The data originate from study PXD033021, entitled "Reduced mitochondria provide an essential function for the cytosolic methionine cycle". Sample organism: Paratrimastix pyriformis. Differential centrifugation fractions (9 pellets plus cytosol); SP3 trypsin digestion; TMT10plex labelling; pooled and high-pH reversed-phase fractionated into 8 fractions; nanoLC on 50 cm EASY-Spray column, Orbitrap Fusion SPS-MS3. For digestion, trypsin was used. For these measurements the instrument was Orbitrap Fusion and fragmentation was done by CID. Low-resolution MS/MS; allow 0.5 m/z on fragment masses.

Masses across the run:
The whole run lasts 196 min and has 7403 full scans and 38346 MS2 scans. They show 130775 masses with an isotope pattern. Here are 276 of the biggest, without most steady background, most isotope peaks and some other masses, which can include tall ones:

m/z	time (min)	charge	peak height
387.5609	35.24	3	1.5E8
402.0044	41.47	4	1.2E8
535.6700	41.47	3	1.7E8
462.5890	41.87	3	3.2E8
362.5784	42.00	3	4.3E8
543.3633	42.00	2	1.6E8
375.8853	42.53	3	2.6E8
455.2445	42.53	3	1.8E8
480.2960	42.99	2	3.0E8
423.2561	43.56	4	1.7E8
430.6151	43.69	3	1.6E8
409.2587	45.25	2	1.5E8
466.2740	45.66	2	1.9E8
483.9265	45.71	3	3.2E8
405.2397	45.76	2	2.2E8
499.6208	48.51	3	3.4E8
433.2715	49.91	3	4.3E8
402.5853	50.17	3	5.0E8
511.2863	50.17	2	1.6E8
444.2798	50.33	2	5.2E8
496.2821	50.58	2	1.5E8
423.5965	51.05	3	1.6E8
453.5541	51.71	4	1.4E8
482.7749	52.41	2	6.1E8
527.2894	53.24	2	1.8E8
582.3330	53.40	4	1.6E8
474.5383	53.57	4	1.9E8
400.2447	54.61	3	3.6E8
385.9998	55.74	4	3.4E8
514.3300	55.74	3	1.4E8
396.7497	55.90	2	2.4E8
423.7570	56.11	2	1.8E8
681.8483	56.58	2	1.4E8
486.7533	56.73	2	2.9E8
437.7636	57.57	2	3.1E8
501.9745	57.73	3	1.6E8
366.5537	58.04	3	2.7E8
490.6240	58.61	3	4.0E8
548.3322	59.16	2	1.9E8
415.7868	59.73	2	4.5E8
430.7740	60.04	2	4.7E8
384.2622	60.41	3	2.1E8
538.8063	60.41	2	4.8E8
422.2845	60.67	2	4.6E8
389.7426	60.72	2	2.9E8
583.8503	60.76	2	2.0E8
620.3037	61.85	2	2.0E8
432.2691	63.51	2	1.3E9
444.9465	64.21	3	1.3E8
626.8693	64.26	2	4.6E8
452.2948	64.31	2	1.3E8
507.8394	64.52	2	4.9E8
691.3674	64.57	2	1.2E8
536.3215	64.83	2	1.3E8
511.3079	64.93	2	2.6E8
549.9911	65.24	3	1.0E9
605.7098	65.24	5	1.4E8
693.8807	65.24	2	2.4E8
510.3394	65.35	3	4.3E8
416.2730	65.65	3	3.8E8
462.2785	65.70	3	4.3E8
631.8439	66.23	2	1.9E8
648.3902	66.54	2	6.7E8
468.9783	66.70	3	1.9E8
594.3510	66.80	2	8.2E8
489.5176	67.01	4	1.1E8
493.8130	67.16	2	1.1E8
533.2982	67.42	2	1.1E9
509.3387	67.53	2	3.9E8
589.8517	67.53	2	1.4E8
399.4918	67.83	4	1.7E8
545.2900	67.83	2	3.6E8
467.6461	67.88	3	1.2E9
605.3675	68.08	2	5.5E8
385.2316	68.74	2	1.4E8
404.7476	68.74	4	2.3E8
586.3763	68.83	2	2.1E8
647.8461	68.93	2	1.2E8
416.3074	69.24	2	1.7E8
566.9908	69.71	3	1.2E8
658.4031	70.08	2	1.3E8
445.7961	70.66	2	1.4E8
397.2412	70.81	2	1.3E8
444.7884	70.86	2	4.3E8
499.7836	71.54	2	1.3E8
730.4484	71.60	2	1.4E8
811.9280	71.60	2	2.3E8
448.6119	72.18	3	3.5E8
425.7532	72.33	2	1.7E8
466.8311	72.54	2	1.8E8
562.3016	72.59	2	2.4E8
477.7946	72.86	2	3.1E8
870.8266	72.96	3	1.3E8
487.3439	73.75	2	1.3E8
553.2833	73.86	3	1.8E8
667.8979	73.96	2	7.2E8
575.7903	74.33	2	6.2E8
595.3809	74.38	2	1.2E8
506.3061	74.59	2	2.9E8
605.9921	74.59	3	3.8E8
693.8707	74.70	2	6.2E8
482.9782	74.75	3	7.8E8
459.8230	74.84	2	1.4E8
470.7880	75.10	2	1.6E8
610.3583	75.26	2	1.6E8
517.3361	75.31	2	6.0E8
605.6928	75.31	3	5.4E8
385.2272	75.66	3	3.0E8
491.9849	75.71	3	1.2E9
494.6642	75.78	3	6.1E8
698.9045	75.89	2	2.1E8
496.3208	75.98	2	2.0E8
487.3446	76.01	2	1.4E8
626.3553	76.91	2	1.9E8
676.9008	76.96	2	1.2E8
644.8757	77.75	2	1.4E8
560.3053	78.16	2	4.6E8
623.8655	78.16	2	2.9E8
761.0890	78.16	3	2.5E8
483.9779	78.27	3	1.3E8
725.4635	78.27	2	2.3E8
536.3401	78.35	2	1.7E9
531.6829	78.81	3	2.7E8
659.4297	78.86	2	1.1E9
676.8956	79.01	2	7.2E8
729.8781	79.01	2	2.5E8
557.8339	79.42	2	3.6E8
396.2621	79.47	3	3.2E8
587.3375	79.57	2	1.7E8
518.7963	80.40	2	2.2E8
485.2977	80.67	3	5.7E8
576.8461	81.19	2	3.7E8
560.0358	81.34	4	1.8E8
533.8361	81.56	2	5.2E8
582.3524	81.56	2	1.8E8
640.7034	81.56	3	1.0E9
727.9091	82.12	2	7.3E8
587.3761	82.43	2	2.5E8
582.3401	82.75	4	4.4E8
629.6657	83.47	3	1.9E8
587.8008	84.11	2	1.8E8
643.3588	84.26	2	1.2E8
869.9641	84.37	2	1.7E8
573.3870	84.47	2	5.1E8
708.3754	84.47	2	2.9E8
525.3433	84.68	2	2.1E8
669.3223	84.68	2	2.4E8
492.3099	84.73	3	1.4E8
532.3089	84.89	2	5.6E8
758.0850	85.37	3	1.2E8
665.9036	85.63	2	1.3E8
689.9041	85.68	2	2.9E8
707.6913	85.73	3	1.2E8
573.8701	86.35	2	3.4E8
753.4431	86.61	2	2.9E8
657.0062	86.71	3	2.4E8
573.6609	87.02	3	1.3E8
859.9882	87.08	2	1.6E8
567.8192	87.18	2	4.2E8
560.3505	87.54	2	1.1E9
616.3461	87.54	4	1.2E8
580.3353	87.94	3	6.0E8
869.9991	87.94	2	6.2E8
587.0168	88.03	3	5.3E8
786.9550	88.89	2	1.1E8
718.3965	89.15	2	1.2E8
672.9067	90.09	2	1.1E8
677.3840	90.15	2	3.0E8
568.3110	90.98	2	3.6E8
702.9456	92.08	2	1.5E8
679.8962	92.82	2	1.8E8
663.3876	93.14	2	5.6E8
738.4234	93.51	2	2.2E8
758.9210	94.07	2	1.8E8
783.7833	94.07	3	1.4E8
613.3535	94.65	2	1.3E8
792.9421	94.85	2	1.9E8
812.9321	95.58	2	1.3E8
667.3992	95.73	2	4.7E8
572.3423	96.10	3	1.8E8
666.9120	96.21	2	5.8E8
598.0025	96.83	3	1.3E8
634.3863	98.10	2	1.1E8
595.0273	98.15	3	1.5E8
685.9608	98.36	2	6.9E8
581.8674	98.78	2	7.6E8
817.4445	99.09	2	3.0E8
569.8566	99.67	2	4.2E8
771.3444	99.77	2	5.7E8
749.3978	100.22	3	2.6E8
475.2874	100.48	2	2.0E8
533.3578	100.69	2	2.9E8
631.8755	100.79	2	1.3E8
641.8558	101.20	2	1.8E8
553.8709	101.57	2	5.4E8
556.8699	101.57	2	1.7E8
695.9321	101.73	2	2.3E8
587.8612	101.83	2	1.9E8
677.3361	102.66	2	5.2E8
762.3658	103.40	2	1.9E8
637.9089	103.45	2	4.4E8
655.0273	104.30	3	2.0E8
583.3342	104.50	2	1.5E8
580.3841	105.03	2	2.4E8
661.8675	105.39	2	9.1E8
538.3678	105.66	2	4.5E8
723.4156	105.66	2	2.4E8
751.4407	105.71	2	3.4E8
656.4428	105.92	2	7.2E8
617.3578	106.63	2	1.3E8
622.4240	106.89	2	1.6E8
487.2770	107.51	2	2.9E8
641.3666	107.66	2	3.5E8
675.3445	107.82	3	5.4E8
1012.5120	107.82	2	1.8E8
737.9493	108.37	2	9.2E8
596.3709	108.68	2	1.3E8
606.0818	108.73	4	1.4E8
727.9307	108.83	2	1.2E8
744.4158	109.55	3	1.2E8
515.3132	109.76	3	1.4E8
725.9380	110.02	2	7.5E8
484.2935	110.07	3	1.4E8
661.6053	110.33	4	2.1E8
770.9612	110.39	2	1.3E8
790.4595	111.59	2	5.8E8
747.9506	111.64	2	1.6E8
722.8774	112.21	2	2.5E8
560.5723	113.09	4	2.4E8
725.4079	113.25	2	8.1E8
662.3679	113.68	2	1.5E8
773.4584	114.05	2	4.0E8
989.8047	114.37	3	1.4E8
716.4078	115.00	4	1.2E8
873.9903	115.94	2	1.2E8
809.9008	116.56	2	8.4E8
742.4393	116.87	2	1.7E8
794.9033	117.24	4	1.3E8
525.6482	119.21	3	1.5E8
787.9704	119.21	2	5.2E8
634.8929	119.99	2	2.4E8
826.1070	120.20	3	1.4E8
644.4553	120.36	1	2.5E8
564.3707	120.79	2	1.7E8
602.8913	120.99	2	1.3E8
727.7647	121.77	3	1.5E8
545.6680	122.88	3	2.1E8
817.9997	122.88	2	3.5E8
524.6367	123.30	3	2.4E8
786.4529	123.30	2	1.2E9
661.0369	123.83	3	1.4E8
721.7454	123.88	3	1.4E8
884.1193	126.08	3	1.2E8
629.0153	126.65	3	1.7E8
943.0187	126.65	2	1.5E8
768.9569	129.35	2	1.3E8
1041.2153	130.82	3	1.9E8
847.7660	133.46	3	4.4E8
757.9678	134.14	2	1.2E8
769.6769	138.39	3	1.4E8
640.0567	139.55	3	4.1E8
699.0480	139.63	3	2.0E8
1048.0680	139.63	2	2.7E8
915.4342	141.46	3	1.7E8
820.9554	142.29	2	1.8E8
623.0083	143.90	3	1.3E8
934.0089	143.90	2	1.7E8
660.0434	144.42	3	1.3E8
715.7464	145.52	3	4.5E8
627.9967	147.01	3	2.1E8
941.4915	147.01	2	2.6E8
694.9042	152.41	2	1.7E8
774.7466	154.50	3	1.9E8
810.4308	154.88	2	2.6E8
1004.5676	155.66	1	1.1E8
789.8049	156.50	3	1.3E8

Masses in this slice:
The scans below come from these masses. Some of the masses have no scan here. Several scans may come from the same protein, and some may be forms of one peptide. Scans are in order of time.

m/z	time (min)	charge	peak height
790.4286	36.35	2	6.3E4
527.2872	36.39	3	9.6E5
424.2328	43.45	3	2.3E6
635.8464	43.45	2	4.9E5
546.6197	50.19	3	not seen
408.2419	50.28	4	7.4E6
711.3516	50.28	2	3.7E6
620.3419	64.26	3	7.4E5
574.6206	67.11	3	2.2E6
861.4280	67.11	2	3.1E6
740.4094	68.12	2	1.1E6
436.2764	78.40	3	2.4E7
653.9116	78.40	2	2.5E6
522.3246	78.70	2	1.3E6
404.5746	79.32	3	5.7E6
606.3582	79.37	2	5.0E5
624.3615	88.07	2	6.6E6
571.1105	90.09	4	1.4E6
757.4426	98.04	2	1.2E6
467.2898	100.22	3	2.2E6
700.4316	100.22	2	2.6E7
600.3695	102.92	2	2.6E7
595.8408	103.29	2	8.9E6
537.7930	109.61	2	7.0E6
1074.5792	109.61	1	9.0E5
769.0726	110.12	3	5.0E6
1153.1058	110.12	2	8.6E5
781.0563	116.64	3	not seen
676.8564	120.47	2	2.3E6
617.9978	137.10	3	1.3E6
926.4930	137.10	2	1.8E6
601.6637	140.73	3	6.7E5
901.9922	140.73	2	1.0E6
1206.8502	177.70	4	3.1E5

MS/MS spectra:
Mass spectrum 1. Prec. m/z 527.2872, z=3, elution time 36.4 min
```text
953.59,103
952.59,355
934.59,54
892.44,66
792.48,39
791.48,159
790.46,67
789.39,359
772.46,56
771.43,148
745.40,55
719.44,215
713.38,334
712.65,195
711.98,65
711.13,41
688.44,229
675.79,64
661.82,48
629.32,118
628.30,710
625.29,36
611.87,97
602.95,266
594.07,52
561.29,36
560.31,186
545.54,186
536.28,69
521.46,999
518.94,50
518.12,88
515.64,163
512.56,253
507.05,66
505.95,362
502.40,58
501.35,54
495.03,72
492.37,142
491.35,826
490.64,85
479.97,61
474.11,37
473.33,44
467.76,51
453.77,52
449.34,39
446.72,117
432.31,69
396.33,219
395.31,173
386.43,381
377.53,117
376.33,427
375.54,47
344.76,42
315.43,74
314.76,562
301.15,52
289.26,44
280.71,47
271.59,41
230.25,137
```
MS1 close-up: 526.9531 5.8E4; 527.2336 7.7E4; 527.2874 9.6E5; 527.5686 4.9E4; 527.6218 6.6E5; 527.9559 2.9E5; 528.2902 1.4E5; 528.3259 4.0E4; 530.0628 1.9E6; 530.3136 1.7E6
Proposed sequence: [+229.1629]-TTQQTYHDK[+229.1629] - very high, 99%
Peak identities:
376.33,y(1)
491.35,y(2)
628.30,y(3)
314.76,y(3)++
791.48,y(4)
396.33,y(4)++
892.44,y(5)
446.72,y(5)++
625.29,y(8)++
432.31,b(2)
560.31,b(3)
688.44,b(4)
344.76,b(4)++
789.39,b(5)
395.31,b(5)++
952.59,b(6)
545.54,b(7)++
602.95,b(8)++
473.33,y(2)-H2O
771.43,b(5)-H2O
386.43,b(5)-H2O++
467.76,b(6)-H2O++
521.46,parent-H2O+++
377.53,y(1) iso1
492.37,y(2) iso1
561.29,b(3) iso1
629.32,y(3) iso1
790.46,b(5) iso1
792.48,y(4) iso1
953.59,b(6) iso1

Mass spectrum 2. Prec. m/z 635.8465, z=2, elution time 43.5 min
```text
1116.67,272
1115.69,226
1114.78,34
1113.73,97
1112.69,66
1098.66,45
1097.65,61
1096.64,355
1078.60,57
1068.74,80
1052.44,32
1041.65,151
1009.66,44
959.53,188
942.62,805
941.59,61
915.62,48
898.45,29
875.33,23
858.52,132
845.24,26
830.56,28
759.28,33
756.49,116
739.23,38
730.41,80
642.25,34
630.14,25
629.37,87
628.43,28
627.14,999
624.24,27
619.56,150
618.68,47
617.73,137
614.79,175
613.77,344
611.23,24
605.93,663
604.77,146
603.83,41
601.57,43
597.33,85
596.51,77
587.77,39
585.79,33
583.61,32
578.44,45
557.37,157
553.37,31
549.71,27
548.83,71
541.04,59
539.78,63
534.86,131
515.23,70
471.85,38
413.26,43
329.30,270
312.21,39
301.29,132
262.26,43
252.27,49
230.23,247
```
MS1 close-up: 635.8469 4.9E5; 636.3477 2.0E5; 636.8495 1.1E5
Proposed sequence: [+229.1629]-VWNTQTHR - very high, 99%
Peak identities:
312.21,y(2)
413.26,y(3)
756.49,y(6)
942.62,y(7)
471.85,y(7)++
329.30,b(1)
515.23,b(2)
629.37,b(3)
730.41,b(4)
858.52,b(5)
959.53,b(6)
1096.64,b(7)
941.59,b(6)-H2O
1078.60,b(7)-H2O
301.29,a(1)
830.56,a(5)
627.14,parent-H2O++
1097.65,b(7) iso1

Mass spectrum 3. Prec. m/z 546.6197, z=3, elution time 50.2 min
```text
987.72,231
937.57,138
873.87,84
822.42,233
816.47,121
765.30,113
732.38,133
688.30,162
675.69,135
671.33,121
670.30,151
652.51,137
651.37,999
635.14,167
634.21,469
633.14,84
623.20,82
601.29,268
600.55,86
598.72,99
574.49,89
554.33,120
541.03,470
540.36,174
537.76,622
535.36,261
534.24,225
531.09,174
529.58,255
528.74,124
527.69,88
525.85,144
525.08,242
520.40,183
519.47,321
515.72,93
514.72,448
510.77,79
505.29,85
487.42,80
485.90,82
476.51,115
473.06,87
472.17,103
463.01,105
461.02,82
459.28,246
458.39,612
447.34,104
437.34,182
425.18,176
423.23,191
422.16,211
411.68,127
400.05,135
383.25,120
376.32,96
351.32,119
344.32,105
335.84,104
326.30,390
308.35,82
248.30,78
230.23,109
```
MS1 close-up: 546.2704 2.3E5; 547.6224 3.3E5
Proposed sequence: [+229.1629]-LEESQGNPEHIR - very high, 99%
Peak identities:
425.18,y(3)
554.33,y(4)
651.37,y(5)
326.30,y(5)++
765.30,y(6)
383.25,y(6)++
822.42,y(7)
411.68,y(7)++
519.47,y(9)++
601.29,b(3)
688.30,b(4)
816.47,b(5)
437.34,b(6)++
732.38,b(11)++
670.30,b(4)-H2O
652.51,y(5) iso1

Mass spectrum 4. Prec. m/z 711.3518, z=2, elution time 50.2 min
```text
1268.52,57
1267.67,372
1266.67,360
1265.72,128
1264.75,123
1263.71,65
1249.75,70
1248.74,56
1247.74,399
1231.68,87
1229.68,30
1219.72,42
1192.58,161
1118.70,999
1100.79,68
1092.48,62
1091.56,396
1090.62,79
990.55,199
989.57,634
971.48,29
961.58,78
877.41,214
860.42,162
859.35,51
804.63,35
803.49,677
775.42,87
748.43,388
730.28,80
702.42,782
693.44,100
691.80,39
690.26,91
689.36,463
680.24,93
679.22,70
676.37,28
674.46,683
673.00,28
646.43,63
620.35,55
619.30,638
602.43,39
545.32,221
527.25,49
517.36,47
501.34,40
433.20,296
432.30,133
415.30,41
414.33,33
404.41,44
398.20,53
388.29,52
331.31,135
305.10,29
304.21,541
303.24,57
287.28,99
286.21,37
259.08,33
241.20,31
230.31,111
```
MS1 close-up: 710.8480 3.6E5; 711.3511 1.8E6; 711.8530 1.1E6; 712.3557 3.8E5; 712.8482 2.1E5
Proposed sequence: [+229.1629]-TTLEEGEEER - very high, 99%
Peak identities:
304.21,y(2)
433.20,y(3)
619.30,y(5)
748.43,y(6)
877.41,y(7)
1091.56,y(9)
331.31,b(1)
432.30,b(2)
674.46,b(4)
803.49,b(5)
989.57,b(7)
1118.70,b(8)
1247.74,b(9)
286.21,y(2)-H2O
287.28,y(2)-NH3
730.28,y(6)-H2O
859.35,y(7)-H2O
414.33,b(2)-H2O
527.25,b(3)-H2O
971.48,b(7)-H2O
1229.68,b(9)-H2O
303.24,a(1)
404.41,a(2)
517.36,a(3)
646.43,a(4)
775.42,a(5)
961.58,a(7)
1090.62,a(8)
1219.72,a(9)
545.32,b(3) or y(4)-NH3
860.42,b(6) or y(7)-NH3
702.42,parent-H2O++
620.35,y(5) iso1
804.63,b(5) iso1
1092.48,y(9) iso1
1248.74,b(9) iso1

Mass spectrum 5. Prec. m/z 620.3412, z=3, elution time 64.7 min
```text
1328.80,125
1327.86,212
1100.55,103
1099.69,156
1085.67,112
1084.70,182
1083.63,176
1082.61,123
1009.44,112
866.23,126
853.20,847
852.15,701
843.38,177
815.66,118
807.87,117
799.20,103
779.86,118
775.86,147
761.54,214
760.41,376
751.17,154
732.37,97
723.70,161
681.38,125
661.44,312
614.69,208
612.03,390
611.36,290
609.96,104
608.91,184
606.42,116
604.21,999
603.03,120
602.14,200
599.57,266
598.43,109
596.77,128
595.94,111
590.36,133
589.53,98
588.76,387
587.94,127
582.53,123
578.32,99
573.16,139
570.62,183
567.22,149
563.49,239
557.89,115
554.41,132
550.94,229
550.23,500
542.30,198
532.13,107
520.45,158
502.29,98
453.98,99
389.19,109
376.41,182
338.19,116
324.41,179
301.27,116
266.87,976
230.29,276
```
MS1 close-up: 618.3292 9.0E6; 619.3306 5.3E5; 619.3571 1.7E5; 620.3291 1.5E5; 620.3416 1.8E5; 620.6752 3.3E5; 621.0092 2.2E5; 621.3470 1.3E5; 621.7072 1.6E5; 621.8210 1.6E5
Proposed sequence: [+229.1629]-AISC[+57.0215]VPPEEDK[+229.1629]R - very high, 99%
Peak identities:
266.87,y(2)++
324.41,y(3)++
1099.69,y(7)
550.23,y(7)++
723.70,y(10)++
779.86,y(11)++
520.45,y(11)+++
301.27,b(1)
661.44,b(4)
760.41,b(5)
1083.63,b(8)
542.30,b(8)++
1327.86,b(10)
843.38,b(11)++
614.69,parent-H2O+++
761.54,b(5) iso1
1100.55,y(7) iso1
1328.80,b(10) iso1

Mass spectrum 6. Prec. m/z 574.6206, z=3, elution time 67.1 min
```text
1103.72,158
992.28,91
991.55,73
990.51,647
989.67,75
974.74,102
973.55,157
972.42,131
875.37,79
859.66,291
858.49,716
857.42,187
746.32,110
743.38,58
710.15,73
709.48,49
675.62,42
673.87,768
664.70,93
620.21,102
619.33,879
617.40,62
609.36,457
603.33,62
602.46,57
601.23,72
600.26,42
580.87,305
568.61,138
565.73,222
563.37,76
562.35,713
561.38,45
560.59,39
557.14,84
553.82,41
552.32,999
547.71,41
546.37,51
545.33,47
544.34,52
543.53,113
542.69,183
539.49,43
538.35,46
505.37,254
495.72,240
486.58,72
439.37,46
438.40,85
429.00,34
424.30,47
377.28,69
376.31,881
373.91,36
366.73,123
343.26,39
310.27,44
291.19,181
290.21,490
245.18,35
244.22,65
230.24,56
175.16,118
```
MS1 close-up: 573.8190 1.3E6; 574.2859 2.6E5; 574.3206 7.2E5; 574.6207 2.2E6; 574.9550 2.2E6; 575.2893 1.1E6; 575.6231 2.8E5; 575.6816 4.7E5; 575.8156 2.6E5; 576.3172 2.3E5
Proposed sequence: [+229.1629]-EEEEEDLGGEK[+229.1629] - very high, 99%
Peak identities:
376.31,y(1)
505.37,y(2)
562.35,y(3)
619.33,y(4)
310.27,y(4)++
366.73,y(5)++
424.30,y(6)++
617.40,b(3)
746.32,b(4)
875.37,b(5)
438.40,b(5)++
990.51,b(6)
495.72,b(6)++
552.32,b(7)++
580.87,b(8)++
609.36,b(9)++
673.87,b(10)++
857.42,b(5)-H2O
972.42,b(6)-H2O
568.61,parent-H2O+++
377.28,y(1) iso1
563.37,y(3) iso1
620.21,y(4) iso1
991.55,b(6) iso1

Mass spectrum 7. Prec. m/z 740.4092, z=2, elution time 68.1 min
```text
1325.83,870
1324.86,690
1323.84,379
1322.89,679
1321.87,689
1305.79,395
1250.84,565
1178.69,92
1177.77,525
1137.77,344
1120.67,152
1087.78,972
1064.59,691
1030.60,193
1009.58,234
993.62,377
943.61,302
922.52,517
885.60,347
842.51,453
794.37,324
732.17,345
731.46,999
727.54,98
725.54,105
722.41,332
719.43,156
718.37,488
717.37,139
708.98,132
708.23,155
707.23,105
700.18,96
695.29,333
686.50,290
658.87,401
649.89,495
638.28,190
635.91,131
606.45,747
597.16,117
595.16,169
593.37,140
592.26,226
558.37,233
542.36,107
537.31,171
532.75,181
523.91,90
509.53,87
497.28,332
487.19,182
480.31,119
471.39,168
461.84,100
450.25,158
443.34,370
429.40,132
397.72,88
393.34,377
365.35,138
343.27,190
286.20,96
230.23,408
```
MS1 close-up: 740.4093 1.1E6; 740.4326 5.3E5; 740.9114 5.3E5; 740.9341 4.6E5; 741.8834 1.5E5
Proposed sequence: [+229.1629]-YGSTGVQAAIQR - very high, 99%
Peak identities:
558.37,y(5)
686.50,y(6)
842.51,y(8)
943.61,y(9)
1030.60,y(10)
1087.78,y(11)
393.34,b(1)
450.25,b(2)
537.31,b(3)
638.28,b(4)
695.29,b(5)
794.37,b(6)
922.52,b(7)
993.62,b(8)
1064.59,b(9)
1177.77,b(10)
1305.79,b(11)
286.20,y(2)-NH3
365.35,a(1)
731.46,parent-H2O++
1178.69,b(10) iso1

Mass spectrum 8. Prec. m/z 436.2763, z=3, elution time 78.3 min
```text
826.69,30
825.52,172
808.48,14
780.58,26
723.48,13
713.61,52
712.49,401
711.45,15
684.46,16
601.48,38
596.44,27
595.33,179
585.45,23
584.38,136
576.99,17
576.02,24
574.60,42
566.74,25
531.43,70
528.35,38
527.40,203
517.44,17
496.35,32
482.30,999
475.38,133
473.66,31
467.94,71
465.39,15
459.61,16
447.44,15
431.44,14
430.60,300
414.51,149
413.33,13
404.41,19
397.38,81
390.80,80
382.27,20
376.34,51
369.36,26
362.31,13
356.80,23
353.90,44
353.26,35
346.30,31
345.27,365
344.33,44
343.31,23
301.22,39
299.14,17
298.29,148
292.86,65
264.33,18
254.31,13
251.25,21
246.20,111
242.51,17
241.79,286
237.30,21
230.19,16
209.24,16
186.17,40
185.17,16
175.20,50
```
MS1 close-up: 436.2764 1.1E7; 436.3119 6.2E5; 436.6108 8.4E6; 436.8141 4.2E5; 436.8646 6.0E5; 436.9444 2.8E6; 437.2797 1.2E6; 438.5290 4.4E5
Proposed sequence: [+229.1629]-IALGQIHVAR - very high, 99%
Peak identities:
175.20,y(1)
246.20,y(2)
345.27,y(3)
482.30,y(4)
241.79,y(4)++
595.33,y(5)
298.29,y(5)++
723.48,y(6)
780.58,y(7)
390.80,y(7)++
343.31,b(1)
414.51,b(2)
527.40,b(3)
584.38,b(4)
712.49,b(5)
356.80,b(5)++
825.52,b(6)
531.43,b(8)++
430.60,parent-H2O+++
528.35,b(3) iso1
585.45,b(4) iso1
596.44,y(5) iso1
713.61,b(5) iso1
826.69,b(6) iso1

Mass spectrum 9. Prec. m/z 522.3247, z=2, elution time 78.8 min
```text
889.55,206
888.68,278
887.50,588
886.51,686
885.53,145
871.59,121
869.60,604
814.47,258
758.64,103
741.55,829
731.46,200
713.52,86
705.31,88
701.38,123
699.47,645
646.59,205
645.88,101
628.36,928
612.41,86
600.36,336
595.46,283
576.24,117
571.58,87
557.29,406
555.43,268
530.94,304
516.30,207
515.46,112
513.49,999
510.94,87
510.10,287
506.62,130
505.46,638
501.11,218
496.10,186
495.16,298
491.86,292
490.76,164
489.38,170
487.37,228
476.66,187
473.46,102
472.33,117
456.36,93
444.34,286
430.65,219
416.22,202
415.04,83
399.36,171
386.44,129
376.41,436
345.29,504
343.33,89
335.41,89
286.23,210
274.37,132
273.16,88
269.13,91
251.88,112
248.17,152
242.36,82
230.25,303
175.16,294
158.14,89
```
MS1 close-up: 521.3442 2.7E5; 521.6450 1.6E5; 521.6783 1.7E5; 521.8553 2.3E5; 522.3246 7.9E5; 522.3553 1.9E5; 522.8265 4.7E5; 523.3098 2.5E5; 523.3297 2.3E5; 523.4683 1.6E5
Proposed sequence: [+229.1629]-DVALAGLR - low, 60%
Peak identities:
175.16,y(1)
345.29,y(3)
600.36,y(6)
699.47,y(7)
444.34,b(2)
515.46,b(3)
628.36,b(4)
869.60,b(7)
158.14,y(1)-NH3
487.37,a(3)
416.22,y(4) or a(2)
513.49,parent-H2O++

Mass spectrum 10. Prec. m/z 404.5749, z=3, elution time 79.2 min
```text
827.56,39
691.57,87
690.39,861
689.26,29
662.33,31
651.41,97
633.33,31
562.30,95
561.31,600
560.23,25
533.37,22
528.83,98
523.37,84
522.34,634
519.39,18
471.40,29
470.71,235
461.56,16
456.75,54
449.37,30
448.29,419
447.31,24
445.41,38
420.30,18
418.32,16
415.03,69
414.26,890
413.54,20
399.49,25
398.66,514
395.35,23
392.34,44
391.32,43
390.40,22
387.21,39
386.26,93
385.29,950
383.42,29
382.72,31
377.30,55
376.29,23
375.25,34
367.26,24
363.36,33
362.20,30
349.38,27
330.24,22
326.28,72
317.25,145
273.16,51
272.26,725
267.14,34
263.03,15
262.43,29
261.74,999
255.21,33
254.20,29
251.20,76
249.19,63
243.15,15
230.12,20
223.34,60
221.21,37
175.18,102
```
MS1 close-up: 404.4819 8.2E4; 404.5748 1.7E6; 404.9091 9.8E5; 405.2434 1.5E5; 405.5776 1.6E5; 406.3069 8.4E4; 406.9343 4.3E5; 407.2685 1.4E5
Proposed sequence: [+229.1629]-FALEHLPR - very high, 99%
Peak identities:
175.18,y(1)
272.26,y(2)
385.29,y(3)
522.34,y(4)
261.74,y(4)++
651.41,y(5)
326.28,y(5)++
382.72,y(6)++
377.30,b(1)
448.29,b(2)
561.31,b(3)
690.39,b(4)
827.56,b(5)
414.26,b(5)++
470.71,b(6)++
254.20,y(2)-H2O
255.21,y(2)-NH3
367.26,y(3)-H2O
317.25,y(5)-H2O++
420.30,a(2)
533.37,a(3)
398.66,parent-H2O+++
386.26,y(3) iso1
449.37,b(2) iso1
523.37,y(4) iso1
562.30,b(3) iso1
691.57,b(4) iso1

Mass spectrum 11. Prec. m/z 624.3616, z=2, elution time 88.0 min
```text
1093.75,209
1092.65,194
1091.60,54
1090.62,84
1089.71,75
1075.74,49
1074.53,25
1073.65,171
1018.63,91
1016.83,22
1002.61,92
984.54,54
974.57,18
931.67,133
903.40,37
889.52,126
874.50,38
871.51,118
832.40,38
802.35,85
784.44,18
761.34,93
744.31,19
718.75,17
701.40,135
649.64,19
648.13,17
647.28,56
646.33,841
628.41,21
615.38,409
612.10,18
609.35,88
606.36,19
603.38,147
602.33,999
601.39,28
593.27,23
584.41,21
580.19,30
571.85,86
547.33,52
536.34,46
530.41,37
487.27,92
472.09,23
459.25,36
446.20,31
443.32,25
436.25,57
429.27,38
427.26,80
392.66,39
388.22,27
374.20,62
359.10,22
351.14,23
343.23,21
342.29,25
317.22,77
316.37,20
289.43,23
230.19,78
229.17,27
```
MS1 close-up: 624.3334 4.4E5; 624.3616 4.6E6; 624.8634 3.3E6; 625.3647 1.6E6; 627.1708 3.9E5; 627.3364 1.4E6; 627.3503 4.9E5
Proposed sequence: [+229.1629]-SGIDVTSLAR - very high, 99%
Peak identities:
359.10,y(3)
446.20,y(4)
547.33,y(5)
646.33,y(6)
761.34,y(7)
874.50,y(8)
931.67,y(9)
317.22,b(1)
374.20,b(2)
487.27,b(3)
602.33,b(4)
701.40,b(5)
802.35,b(6)
889.52,b(7)
1002.61,b(8)
1073.65,b(9)
229.17,y(2)-NH3
342.29,y(3)-NH3
429.27,y(4)-NH3
628.41,y(6)-H2O
584.41,b(4)-H2O
784.44,b(6)-H2O
871.51,b(7)-H2O
984.54,b(8)-H2O
459.25,a(3)
615.38,parent-H2O++
603.38,b(4) iso1
647.28,y(6) iso1
1074.53,b(9) iso1

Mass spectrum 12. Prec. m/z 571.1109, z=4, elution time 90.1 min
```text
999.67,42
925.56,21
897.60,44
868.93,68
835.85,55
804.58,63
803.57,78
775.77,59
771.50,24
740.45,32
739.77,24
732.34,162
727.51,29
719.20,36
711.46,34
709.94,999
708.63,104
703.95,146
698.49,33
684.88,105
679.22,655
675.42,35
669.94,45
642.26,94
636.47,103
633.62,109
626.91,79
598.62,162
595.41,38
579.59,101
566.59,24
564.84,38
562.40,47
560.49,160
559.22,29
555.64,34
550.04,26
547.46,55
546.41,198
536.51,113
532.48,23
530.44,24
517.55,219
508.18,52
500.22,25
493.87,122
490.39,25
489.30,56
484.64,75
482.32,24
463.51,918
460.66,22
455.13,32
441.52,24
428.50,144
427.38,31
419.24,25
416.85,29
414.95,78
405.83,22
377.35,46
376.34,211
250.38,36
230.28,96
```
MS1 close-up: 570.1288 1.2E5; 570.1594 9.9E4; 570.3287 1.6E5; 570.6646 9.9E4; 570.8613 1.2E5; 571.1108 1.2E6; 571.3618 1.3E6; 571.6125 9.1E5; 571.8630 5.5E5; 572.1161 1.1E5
Proposed sequence: [+229.1629]-LRLPTDK[+229.1629]PVAGEGLK[+229.1629] - very high, 99%
Peak identities:
376.34,y(1)
546.41,y(3)
675.42,y(4)
803.57,y(6)
999.67,y(8)
679.22,y(9)++
405.83,b(5)++
925.56,b(6)
463.51,b(6)++
642.26,b(7)++
428.50,b(7)+++
493.87,b(9)+++
517.55,b(10)+++
536.51,b(11)+++
579.59,b(12)+++
598.62,b(13)+++
636.47,b(14)+++
377.35,y(1) iso1
547.46,y(3) iso1

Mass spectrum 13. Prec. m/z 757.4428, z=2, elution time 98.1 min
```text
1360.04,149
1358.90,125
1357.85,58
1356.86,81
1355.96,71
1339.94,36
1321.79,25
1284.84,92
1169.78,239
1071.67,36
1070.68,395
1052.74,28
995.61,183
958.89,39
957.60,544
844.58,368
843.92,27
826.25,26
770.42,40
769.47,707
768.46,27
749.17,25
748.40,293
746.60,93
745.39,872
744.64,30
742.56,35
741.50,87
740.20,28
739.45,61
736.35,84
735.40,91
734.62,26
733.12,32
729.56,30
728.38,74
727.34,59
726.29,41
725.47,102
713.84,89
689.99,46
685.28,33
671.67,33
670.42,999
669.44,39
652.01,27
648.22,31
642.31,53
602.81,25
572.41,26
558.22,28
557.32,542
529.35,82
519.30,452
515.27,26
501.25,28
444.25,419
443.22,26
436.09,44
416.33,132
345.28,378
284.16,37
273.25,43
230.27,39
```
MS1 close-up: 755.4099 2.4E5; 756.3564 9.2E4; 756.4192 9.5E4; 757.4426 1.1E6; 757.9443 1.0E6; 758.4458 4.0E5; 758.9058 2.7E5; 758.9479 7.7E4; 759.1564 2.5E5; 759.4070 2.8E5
Proposed sequence: [+229.1629]-DVILVPEGSTVR - very high, 99%
Peak identities:
519.30,y(5)
745.39,y(7)
844.58,y(8)
957.60,y(9)
1070.68,y(10)
1169.78,y(11)
345.28,b(1)
444.25,b(2)
557.32,b(3)
670.42,b(4)
769.47,b(5)
995.61,b(7)
501.25,y(5)-H2O
727.34,y(7)-H2O
728.38,y(7)-NH3
1321.79,b(11)-H2O
416.33,a(2)
529.35,a(3)
741.50,a(5)
748.40,parent-H2O++
558.22,b(3) iso1
729.56,y(7)-NH3 iso1
770.42,b(5) iso1
1071.67,y(10) iso1

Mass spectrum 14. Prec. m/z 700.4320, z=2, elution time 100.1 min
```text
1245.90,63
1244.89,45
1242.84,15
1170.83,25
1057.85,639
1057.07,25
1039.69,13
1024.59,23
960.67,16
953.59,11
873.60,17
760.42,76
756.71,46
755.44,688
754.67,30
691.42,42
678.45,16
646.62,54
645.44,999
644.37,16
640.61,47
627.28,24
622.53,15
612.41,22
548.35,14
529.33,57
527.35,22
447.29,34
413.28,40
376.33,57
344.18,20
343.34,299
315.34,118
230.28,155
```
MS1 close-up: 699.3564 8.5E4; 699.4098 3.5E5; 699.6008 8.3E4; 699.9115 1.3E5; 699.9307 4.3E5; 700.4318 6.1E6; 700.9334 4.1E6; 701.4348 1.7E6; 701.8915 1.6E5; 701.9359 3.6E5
Proposed sequence: [+229.1629]-LPSIDPTAK[+229.1629] - very high, 99%
Peak identities:
376.33,y(1)
447.29,y(2)
548.35,y(3)
645.44,y(4)
760.42,y(5)
1057.85,y(8)
529.33,y(8)++
343.34,b(1)
527.35,b(3)
640.61,b(4)
755.44,b(5)
953.59,b(7)
1024.59,b(8)
627.28,y(4)-H2O
1039.69,y(8)-H2O
622.53,b(4)-H2O
315.34,a(1)
612.41,a(4)
691.42,parent-H2O++
646.62,y(4) iso1

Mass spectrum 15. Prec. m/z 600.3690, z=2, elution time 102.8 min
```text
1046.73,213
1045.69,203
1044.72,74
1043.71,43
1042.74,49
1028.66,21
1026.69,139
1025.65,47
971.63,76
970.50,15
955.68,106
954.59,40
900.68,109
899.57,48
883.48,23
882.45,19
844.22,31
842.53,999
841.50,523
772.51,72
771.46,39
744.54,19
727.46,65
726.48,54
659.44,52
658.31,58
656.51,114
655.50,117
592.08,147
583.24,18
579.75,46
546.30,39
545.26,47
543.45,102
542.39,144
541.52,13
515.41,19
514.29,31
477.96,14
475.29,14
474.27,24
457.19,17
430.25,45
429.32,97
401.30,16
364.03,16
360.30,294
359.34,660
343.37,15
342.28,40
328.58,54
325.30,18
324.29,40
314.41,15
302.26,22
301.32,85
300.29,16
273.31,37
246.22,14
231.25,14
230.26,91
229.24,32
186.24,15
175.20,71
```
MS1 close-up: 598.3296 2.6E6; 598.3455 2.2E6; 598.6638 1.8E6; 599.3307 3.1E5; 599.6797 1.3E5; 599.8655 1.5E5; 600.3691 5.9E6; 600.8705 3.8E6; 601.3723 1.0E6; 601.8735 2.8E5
Proposed sequence: [+229.1629]-AQLIADLAR - very high, 99%
Peak identities:
175.20,y(1)
246.22,y(2)
359.34,y(3)
474.27,y(4)
545.26,y(5)
658.31,y(6)
771.46,y(7)
899.57,y(8)
301.32,b(1)
429.32,b(2)
542.39,b(3)
655.50,b(4)
726.48,b(5)
841.50,b(6)
954.59,b(7)
1025.65,b(8)
342.28,y(3)-NH3

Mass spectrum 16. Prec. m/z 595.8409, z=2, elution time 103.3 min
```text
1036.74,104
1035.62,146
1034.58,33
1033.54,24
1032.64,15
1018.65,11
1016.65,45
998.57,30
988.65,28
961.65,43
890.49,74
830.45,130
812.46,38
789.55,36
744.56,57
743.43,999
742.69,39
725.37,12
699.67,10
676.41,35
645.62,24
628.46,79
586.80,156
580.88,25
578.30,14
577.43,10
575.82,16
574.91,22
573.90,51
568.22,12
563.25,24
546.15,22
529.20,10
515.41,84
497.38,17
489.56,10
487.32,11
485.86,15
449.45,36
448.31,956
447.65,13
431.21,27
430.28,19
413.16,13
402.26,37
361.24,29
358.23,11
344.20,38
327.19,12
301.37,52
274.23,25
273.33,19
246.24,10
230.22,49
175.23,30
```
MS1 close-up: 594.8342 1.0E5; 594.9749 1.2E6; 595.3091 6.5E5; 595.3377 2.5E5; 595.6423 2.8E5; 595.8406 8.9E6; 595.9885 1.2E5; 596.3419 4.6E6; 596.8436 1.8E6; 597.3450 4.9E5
Proposed sequence: [+229.1629]-ATLLDSWR - very high, 99%
Peak identities:
175.23,y(1)
361.24,y(2)
448.31,y(3)
563.25,y(4)
676.41,y(5)
789.55,y(6)
890.49,y(7)
301.37,b(1)
402.26,b(2)
515.41,b(3)
628.46,b(4)
743.43,b(5)
830.45,b(6)
1016.65,b(7)
344.20,y(2)-NH3
431.21,y(3)-NH3
812.46,b(6)-H2O
998.57,b(7)-H2O
988.65,a(7)
586.80,parent-H2O++
449.45,y(3) iso1
744.56,b(5) iso1

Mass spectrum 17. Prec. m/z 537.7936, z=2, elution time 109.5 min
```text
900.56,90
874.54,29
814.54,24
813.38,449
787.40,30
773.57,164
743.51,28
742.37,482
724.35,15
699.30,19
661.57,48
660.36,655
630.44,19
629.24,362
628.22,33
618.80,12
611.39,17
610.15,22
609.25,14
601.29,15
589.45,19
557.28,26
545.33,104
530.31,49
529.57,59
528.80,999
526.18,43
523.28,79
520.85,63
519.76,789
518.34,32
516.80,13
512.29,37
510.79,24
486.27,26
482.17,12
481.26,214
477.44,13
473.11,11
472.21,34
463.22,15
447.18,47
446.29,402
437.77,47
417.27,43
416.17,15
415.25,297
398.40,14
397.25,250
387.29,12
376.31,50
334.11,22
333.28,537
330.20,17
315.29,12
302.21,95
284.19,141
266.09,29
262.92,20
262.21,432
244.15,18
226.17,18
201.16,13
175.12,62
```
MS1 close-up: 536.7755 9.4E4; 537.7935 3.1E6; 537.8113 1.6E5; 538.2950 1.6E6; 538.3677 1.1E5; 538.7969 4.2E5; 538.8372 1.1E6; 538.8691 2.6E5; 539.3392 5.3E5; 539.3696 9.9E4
Proposed sequence: [+42.0106]-ASTLDVIASR - very high, 99%
Peak identities:
175.12,y(1)
262.21,y(2)
333.28,y(3)
446.29,y(4)
545.33,y(5)
660.36,y(6)
773.57,y(7)
874.54,y(8)
437.77,y(8)++
481.26,y(9)++
302.21,b(3)
415.25,b(4)
530.31,b(5)
629.24,b(6)
742.37,b(7)
813.38,b(8)
900.56,b(9)
284.19,b(3)-H2O
397.25,b(4)-H2O
512.29,b(5)-H2O
528.80,parent-H2O++
398.40,b(4)-H2O iso1
416.17,b(4) iso1
447.18,y(4) iso1
743.51,b(7) iso1
814.54,b(8) iso1

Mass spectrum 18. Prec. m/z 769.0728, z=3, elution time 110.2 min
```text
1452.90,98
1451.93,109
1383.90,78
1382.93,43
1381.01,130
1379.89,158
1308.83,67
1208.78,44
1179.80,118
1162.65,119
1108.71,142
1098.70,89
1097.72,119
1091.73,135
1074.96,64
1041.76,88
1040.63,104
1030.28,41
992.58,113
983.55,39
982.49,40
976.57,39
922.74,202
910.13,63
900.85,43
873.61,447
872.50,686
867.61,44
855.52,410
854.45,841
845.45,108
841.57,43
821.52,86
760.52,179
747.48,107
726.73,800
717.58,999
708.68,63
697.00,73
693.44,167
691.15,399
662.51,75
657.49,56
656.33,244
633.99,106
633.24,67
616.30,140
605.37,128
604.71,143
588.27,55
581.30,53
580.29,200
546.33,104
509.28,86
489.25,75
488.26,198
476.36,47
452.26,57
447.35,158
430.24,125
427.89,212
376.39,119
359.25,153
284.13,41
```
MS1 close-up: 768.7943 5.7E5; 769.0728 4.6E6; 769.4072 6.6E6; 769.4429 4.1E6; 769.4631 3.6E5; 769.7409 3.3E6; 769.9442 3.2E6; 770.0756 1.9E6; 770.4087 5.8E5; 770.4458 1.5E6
Proposed sequence: [+229.1629]-FVEGPLPAGPEGAPTPAPESR - very high, 99%
Peak identities:
488.26,y(4)
656.33,y(6)
854.45,y(8)
427.89,y(8)++
982.49,y(10)
1208.78,y(12)
604.71,y(12)++
633.24,y(13)++
717.58,y(15)++
476.36,b(2)
605.37,b(3)
872.50,b(6)
1040.63,b(8)
1097.72,b(9)
691.15,b(12)++
1451.93,b(13)
726.73,b(13)++
489.25,y(4) iso1
657.49,y(6) iso1
855.52,y(8) iso1
873.61,b(6) iso1
1098.70,b(9) iso1
1452.90,b(13) iso1

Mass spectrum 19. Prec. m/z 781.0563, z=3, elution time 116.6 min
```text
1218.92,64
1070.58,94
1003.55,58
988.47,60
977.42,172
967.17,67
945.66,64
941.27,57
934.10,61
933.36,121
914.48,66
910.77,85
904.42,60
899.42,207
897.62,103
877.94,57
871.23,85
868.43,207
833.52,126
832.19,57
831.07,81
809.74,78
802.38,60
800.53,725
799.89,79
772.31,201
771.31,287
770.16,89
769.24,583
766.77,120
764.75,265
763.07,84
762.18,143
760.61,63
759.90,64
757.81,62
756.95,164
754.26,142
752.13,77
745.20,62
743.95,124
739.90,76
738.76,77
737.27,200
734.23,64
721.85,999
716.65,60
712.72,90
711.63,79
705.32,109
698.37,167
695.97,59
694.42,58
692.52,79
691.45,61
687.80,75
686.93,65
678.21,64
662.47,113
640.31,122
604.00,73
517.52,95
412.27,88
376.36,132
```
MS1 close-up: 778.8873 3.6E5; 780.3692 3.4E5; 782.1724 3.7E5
Proposed sequence: [+229.1629]-IC[+57.0215]AMYPDAQYVPVSAAAER - high, 90%
Peak identities:
517.52,y(5)
800.53,y(8)
899.42,y(9)
737.27,y(14)++
705.32,b(4)
868.43,b(5)
640.31,b(9)++
721.85,b(10)++
771.31,b(11)++

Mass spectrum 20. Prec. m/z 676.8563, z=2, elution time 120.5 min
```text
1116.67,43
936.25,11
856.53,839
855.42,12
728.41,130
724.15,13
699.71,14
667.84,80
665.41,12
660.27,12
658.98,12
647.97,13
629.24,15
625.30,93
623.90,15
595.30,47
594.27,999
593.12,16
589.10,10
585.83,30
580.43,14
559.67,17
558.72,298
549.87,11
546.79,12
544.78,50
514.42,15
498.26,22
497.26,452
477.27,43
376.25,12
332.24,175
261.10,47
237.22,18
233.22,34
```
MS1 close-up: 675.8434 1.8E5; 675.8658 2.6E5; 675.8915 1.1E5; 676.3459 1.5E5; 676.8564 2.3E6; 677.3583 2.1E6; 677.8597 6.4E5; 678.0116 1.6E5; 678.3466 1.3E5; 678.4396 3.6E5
Proposed sequence: [+229.1629]-ANVDVQPYAF - very high, 99%
Peak identities:
497.26,y(4)
625.30,y(5)
728.41,b(5)
856.53,b(6)
1116.67,b(8)
667.84,parent-H2O++
498.26,y(4) iso1

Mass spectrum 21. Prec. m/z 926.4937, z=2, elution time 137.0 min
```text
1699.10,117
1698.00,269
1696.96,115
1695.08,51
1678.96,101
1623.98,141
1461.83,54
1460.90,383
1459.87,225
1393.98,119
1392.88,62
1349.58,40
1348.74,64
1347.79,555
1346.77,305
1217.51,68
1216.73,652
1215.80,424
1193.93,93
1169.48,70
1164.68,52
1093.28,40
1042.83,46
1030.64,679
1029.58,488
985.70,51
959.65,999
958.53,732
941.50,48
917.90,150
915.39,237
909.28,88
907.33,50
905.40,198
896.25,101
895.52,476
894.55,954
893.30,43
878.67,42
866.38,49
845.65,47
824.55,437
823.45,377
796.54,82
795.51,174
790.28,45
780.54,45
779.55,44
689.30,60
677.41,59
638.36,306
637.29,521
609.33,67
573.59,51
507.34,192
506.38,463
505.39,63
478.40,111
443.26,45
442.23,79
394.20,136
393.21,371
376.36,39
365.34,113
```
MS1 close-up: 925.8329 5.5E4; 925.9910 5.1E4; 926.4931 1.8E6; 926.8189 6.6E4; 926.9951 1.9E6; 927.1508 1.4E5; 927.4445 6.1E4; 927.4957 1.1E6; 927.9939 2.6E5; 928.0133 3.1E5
Proposed sequence: [+229.1629]-YIMWAPTASAAWVR - very high, 99%
Peak identities:
689.30,y(6)
958.53,y(9)
1029.58,y(10)
1215.80,y(11)
1346.77,y(12)
1459.87,y(13)
393.21,b(1)
506.38,b(2)
637.29,b(3)
823.45,b(4)
894.55,b(5)
1392.88,b(11)
442.23,y(3)-H2O
941.50,y(9)-NH3
365.34,a(1)
478.40,a(2)
609.33,a(3)
795.51,a(4)
866.38,a(5)
394.20,b(1) iso1
507.34,b(2) iso1
895.52,b(5) iso1

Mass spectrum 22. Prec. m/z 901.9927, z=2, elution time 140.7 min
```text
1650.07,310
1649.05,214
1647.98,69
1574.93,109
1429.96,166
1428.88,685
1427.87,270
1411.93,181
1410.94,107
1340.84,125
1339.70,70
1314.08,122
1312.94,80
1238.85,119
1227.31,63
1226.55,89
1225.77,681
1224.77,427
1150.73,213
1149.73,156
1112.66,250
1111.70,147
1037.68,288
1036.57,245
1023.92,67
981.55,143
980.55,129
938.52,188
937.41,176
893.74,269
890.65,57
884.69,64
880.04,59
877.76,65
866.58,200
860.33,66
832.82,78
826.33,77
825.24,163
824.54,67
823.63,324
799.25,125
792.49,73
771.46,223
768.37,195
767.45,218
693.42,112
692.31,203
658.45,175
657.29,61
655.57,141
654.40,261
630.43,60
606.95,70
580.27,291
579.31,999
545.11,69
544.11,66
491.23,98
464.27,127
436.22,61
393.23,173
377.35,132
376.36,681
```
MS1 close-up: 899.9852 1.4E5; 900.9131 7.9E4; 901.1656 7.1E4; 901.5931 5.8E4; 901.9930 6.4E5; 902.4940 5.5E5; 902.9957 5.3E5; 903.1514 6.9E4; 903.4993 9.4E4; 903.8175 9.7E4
Proposed sequence: [+229.1629]-YADLMNVLYDK[+229.1629] - very high, 99%
Peak identities:
376.36,y(1)
654.40,y(3)
767.45,y(4)
866.58,y(5)
980.55,y(6)
1111.70,y(7)
1224.77,y(8)
1339.70,y(9)
393.23,b(1)
464.27,b(2)
579.31,b(3)
692.31,b(4)
823.63,b(5)
937.41,b(6)
1036.57,b(7)
1149.73,b(8)
1427.87,b(10)
436.22,a(2)
491.23,y(2) or y(6)++
377.35,y(1) iso1
580.27,b(3) iso1
655.57,y(3) iso1
693.42,b(4) iso1
824.54,b(5) iso1

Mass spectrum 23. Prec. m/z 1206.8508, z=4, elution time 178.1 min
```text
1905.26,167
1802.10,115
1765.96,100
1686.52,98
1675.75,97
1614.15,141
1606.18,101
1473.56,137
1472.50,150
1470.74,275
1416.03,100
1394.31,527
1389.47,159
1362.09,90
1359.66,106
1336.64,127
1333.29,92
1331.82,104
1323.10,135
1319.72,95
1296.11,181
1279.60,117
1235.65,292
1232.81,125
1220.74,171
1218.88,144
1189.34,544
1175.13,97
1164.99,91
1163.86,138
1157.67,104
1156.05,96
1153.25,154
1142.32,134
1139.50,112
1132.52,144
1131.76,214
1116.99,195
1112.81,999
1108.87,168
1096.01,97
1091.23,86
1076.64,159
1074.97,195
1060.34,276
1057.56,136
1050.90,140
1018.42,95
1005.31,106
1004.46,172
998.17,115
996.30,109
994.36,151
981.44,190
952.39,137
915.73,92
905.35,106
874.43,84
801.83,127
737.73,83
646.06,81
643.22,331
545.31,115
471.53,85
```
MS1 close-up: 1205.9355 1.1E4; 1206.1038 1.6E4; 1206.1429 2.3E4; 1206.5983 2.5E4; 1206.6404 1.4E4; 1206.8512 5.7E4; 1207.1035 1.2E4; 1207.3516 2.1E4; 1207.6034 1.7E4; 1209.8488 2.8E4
Proposed sequence: [+229.1629]-WEEQWELENPDWAK[+229.1629]DPIPELFDGHAIVDFVDPEIER via the M+2 peak - high, 85%
Peak identities:
643.22,y(5)
1004.46,y(8)
1331.82,y(11)
1050.90,y(18)++
1156.05,y(20)++
1675.75,y(27)++
545.31,b(2)
1359.66,b(8)
1362.09,b(18)++
1614.15,b(22)++
1394.31,b(31)+++
1005.31,y(8) iso1

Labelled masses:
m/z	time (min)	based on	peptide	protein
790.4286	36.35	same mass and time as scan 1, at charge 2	[+229.1629]-TTQQTYHDK[+229.1629]	Nucleolar GTP-binding protein 1 (A0ABQ8UF03)
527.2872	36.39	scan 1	[+229.1629]-TTQQTYHDK[+229.1629]	Nucleolar GTP-binding protein 1 (A0ABQ8UF03)
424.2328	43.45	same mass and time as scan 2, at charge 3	[+229.1629]-VWNTQTHR	U3 small nucleolar RNA-associated protein 12 (A0ABQ8UIC0)
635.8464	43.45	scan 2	[+229.1629]-VWNTQTHR	U3 small nucleolar RNA-associated protein 12 (A0ABQ8UIC0)
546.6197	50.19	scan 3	[+229.1629]-LEESQGNPEHIR	Uncharacterized protein (A0ABQ8U3E5)
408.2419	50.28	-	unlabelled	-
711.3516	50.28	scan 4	[+229.1629]-TTLEEGEEER	U3 small nucleolar RNA-associated protein 12 (A0ABQ8UIC0)
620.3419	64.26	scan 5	[+229.1629]-AISC[+57.0215]VPPEEDK[+229.1629]R	Uncharacterized protein (A0ABQ8U3E5)
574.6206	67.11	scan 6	[+229.1629]-EEEEEDLGGEK[+229.1629]	Nucleolar GTP-binding protein 1 (A0ABQ8UF03)
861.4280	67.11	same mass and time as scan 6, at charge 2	[+229.1629]-EEEEEDLGGEK[+229.1629]	Nucleolar GTP-binding protein 1 (A0ABQ8UF03)
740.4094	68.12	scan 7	[+229.1629]-YGSTGVQAAIQR	45.2 kDa GTP-binding protein (A0ABQ8UHV3)
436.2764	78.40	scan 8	[+229.1629]-IALGQIHVAR	Nucleolar GTP-binding protein 1 (A0ABQ8UF03)
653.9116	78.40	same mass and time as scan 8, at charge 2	[+229.1629]-IALGQIHVAR	Nucleolar GTP-binding protein 1 (A0ABQ8UF03)
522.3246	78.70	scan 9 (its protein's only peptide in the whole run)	[+229.1629]-DVALAGLR (uncertain)	Reverse transcriptase domain-containing protein (A0ABQ8UJT7), if the peptide is right (rests on one peptide)
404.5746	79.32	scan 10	[+229.1629]-FALEHLPR	Uncharacterized protein (A0ABQ8U3E5)
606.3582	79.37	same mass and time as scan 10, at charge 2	[+229.1629]-FALEHLPR	Uncharacterized protein (A0ABQ8U3E5)
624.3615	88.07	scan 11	[+229.1629]-SGIDVTSLAR	U3 small nucleolar RNA-associated protein 12 (A0ABQ8UIC0)
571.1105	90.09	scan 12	[+229.1629]-LRLPTDK[+229.1629]PVAGEGLK[+229.1629]	Nucleolar GTP-binding protein 1 (A0ABQ8UF03)
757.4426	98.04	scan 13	[+229.1629]-DVILVPEGSTVR	45.2 kDa GTP-binding protein (A0ABQ8UHV3)
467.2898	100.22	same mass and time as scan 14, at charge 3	[+229.1629]-LPSIDPTAK[+229.1629]	Nucleolar GTP-binding protein 1 (A0ABQ8UF03)
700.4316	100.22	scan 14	[+229.1629]-LPSIDPTAK[+229.1629]	Nucleolar GTP-binding protein 1 (A0ABQ8UF03)
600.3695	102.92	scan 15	[+229.1629]-AQLIADLAR	Nucleolar GTP-binding protein 1 (A0ABQ8UF03)
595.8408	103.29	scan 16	[+229.1629]-ATLLDSWR	Uncharacterized protein (A0ABQ8U3E5)
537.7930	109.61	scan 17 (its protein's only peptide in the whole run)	[+42.0106]-ASTLDVIASR	Nitroreductase domain-containing protein (A0ABQ8UE01) (rests on one peptide)
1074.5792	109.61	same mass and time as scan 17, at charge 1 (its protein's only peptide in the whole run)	[+42.0106]-ASTLDVIASR	Nitroreductase domain-containing protein (A0ABQ8UE01) (rests on one peptide)
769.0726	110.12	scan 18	[+229.1629]-FVEGPLPAGPEGAPTPAPESR	U3 small nucleolar RNA-associated protein 12 (A0ABQ8UIC0)
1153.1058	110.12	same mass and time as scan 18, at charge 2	[+229.1629]-FVEGPLPAGPEGAPTPAPESR	U3 small nucleolar RNA-associated protein 12 (A0ABQ8UIC0)
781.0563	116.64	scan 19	[+229.1629]-IC[+57.0215]AMYPDAQYVPVSAAAER	45.2 kDa GTP-binding protein (A0ABQ8UHV3)
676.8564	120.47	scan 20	[+229.1629]-ANVDVQPYAF	Nucleolar GTP-binding protein 1 (A0ABQ8UF03)
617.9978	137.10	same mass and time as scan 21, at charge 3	[+229.1629]-YIMWAPTASAAWVR	Uncharacterized protein (A0ABQ8U3E5)
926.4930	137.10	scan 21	[+229.1629]-YIMWAPTASAAWVR	Uncharacterized protein (A0ABQ8U3E5)
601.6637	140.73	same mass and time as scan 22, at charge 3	[+229.1629]-YADLMNVLYDK[+229.1629]	Nucleolar GTP-binding protein 1 (A0ABQ8UF03)
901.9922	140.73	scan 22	[+229.1629]-YADLMNVLYDK[+229.1629]	Nucleolar GTP-binding protein 1 (A0ABQ8UF03)
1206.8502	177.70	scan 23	[+229.1629]-WEEQWELENPDWAK[+229.1629]DPIPELFDGHAIVDFVDPEIER via the M+2 peak	Nucleolar GTP-binding protein 1 (A0ABQ8UF03)

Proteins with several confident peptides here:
- Scans 1, 6, 8, 12, 14, 15, 20, 22 and 23: 9 peptides of Nucleolar GTP-binding protein 1 (PAPYR_7675, A0ABQ8UF03). These scans cover residues 53-61, 79-89, 94-103, 161-169, 191-200, 303-311, 464-499, 606-616 and 668-682 of its 735 residues.
- Scans 2, 4, 11 and 18: 4 peptides of U3 small nucleolar RNA-associated protein 12 (PAPYR_6107, A0ABQ8UIC0). These scans cover residues 61-70, 93-102, 322-342 and 661-668 of its 1274 residues.
- Scans 3, 5, 10, 16 and 21: 5 peptides of Uncharacterized protein (PAPYR_11591, A0ABQ8U3E5). These scans cover residues 264-271, 325-336, 342-353, 458-471 and 573-580 of its 692 residues.
- Scans 7, 13 and 19: 3 peptides of 45.2 kDa GTP-binding protein (PAPYR_7652, A0ABQ8UHV3). These scans cover residues 264-282, 337-348 and 379-390 of its 461 residues.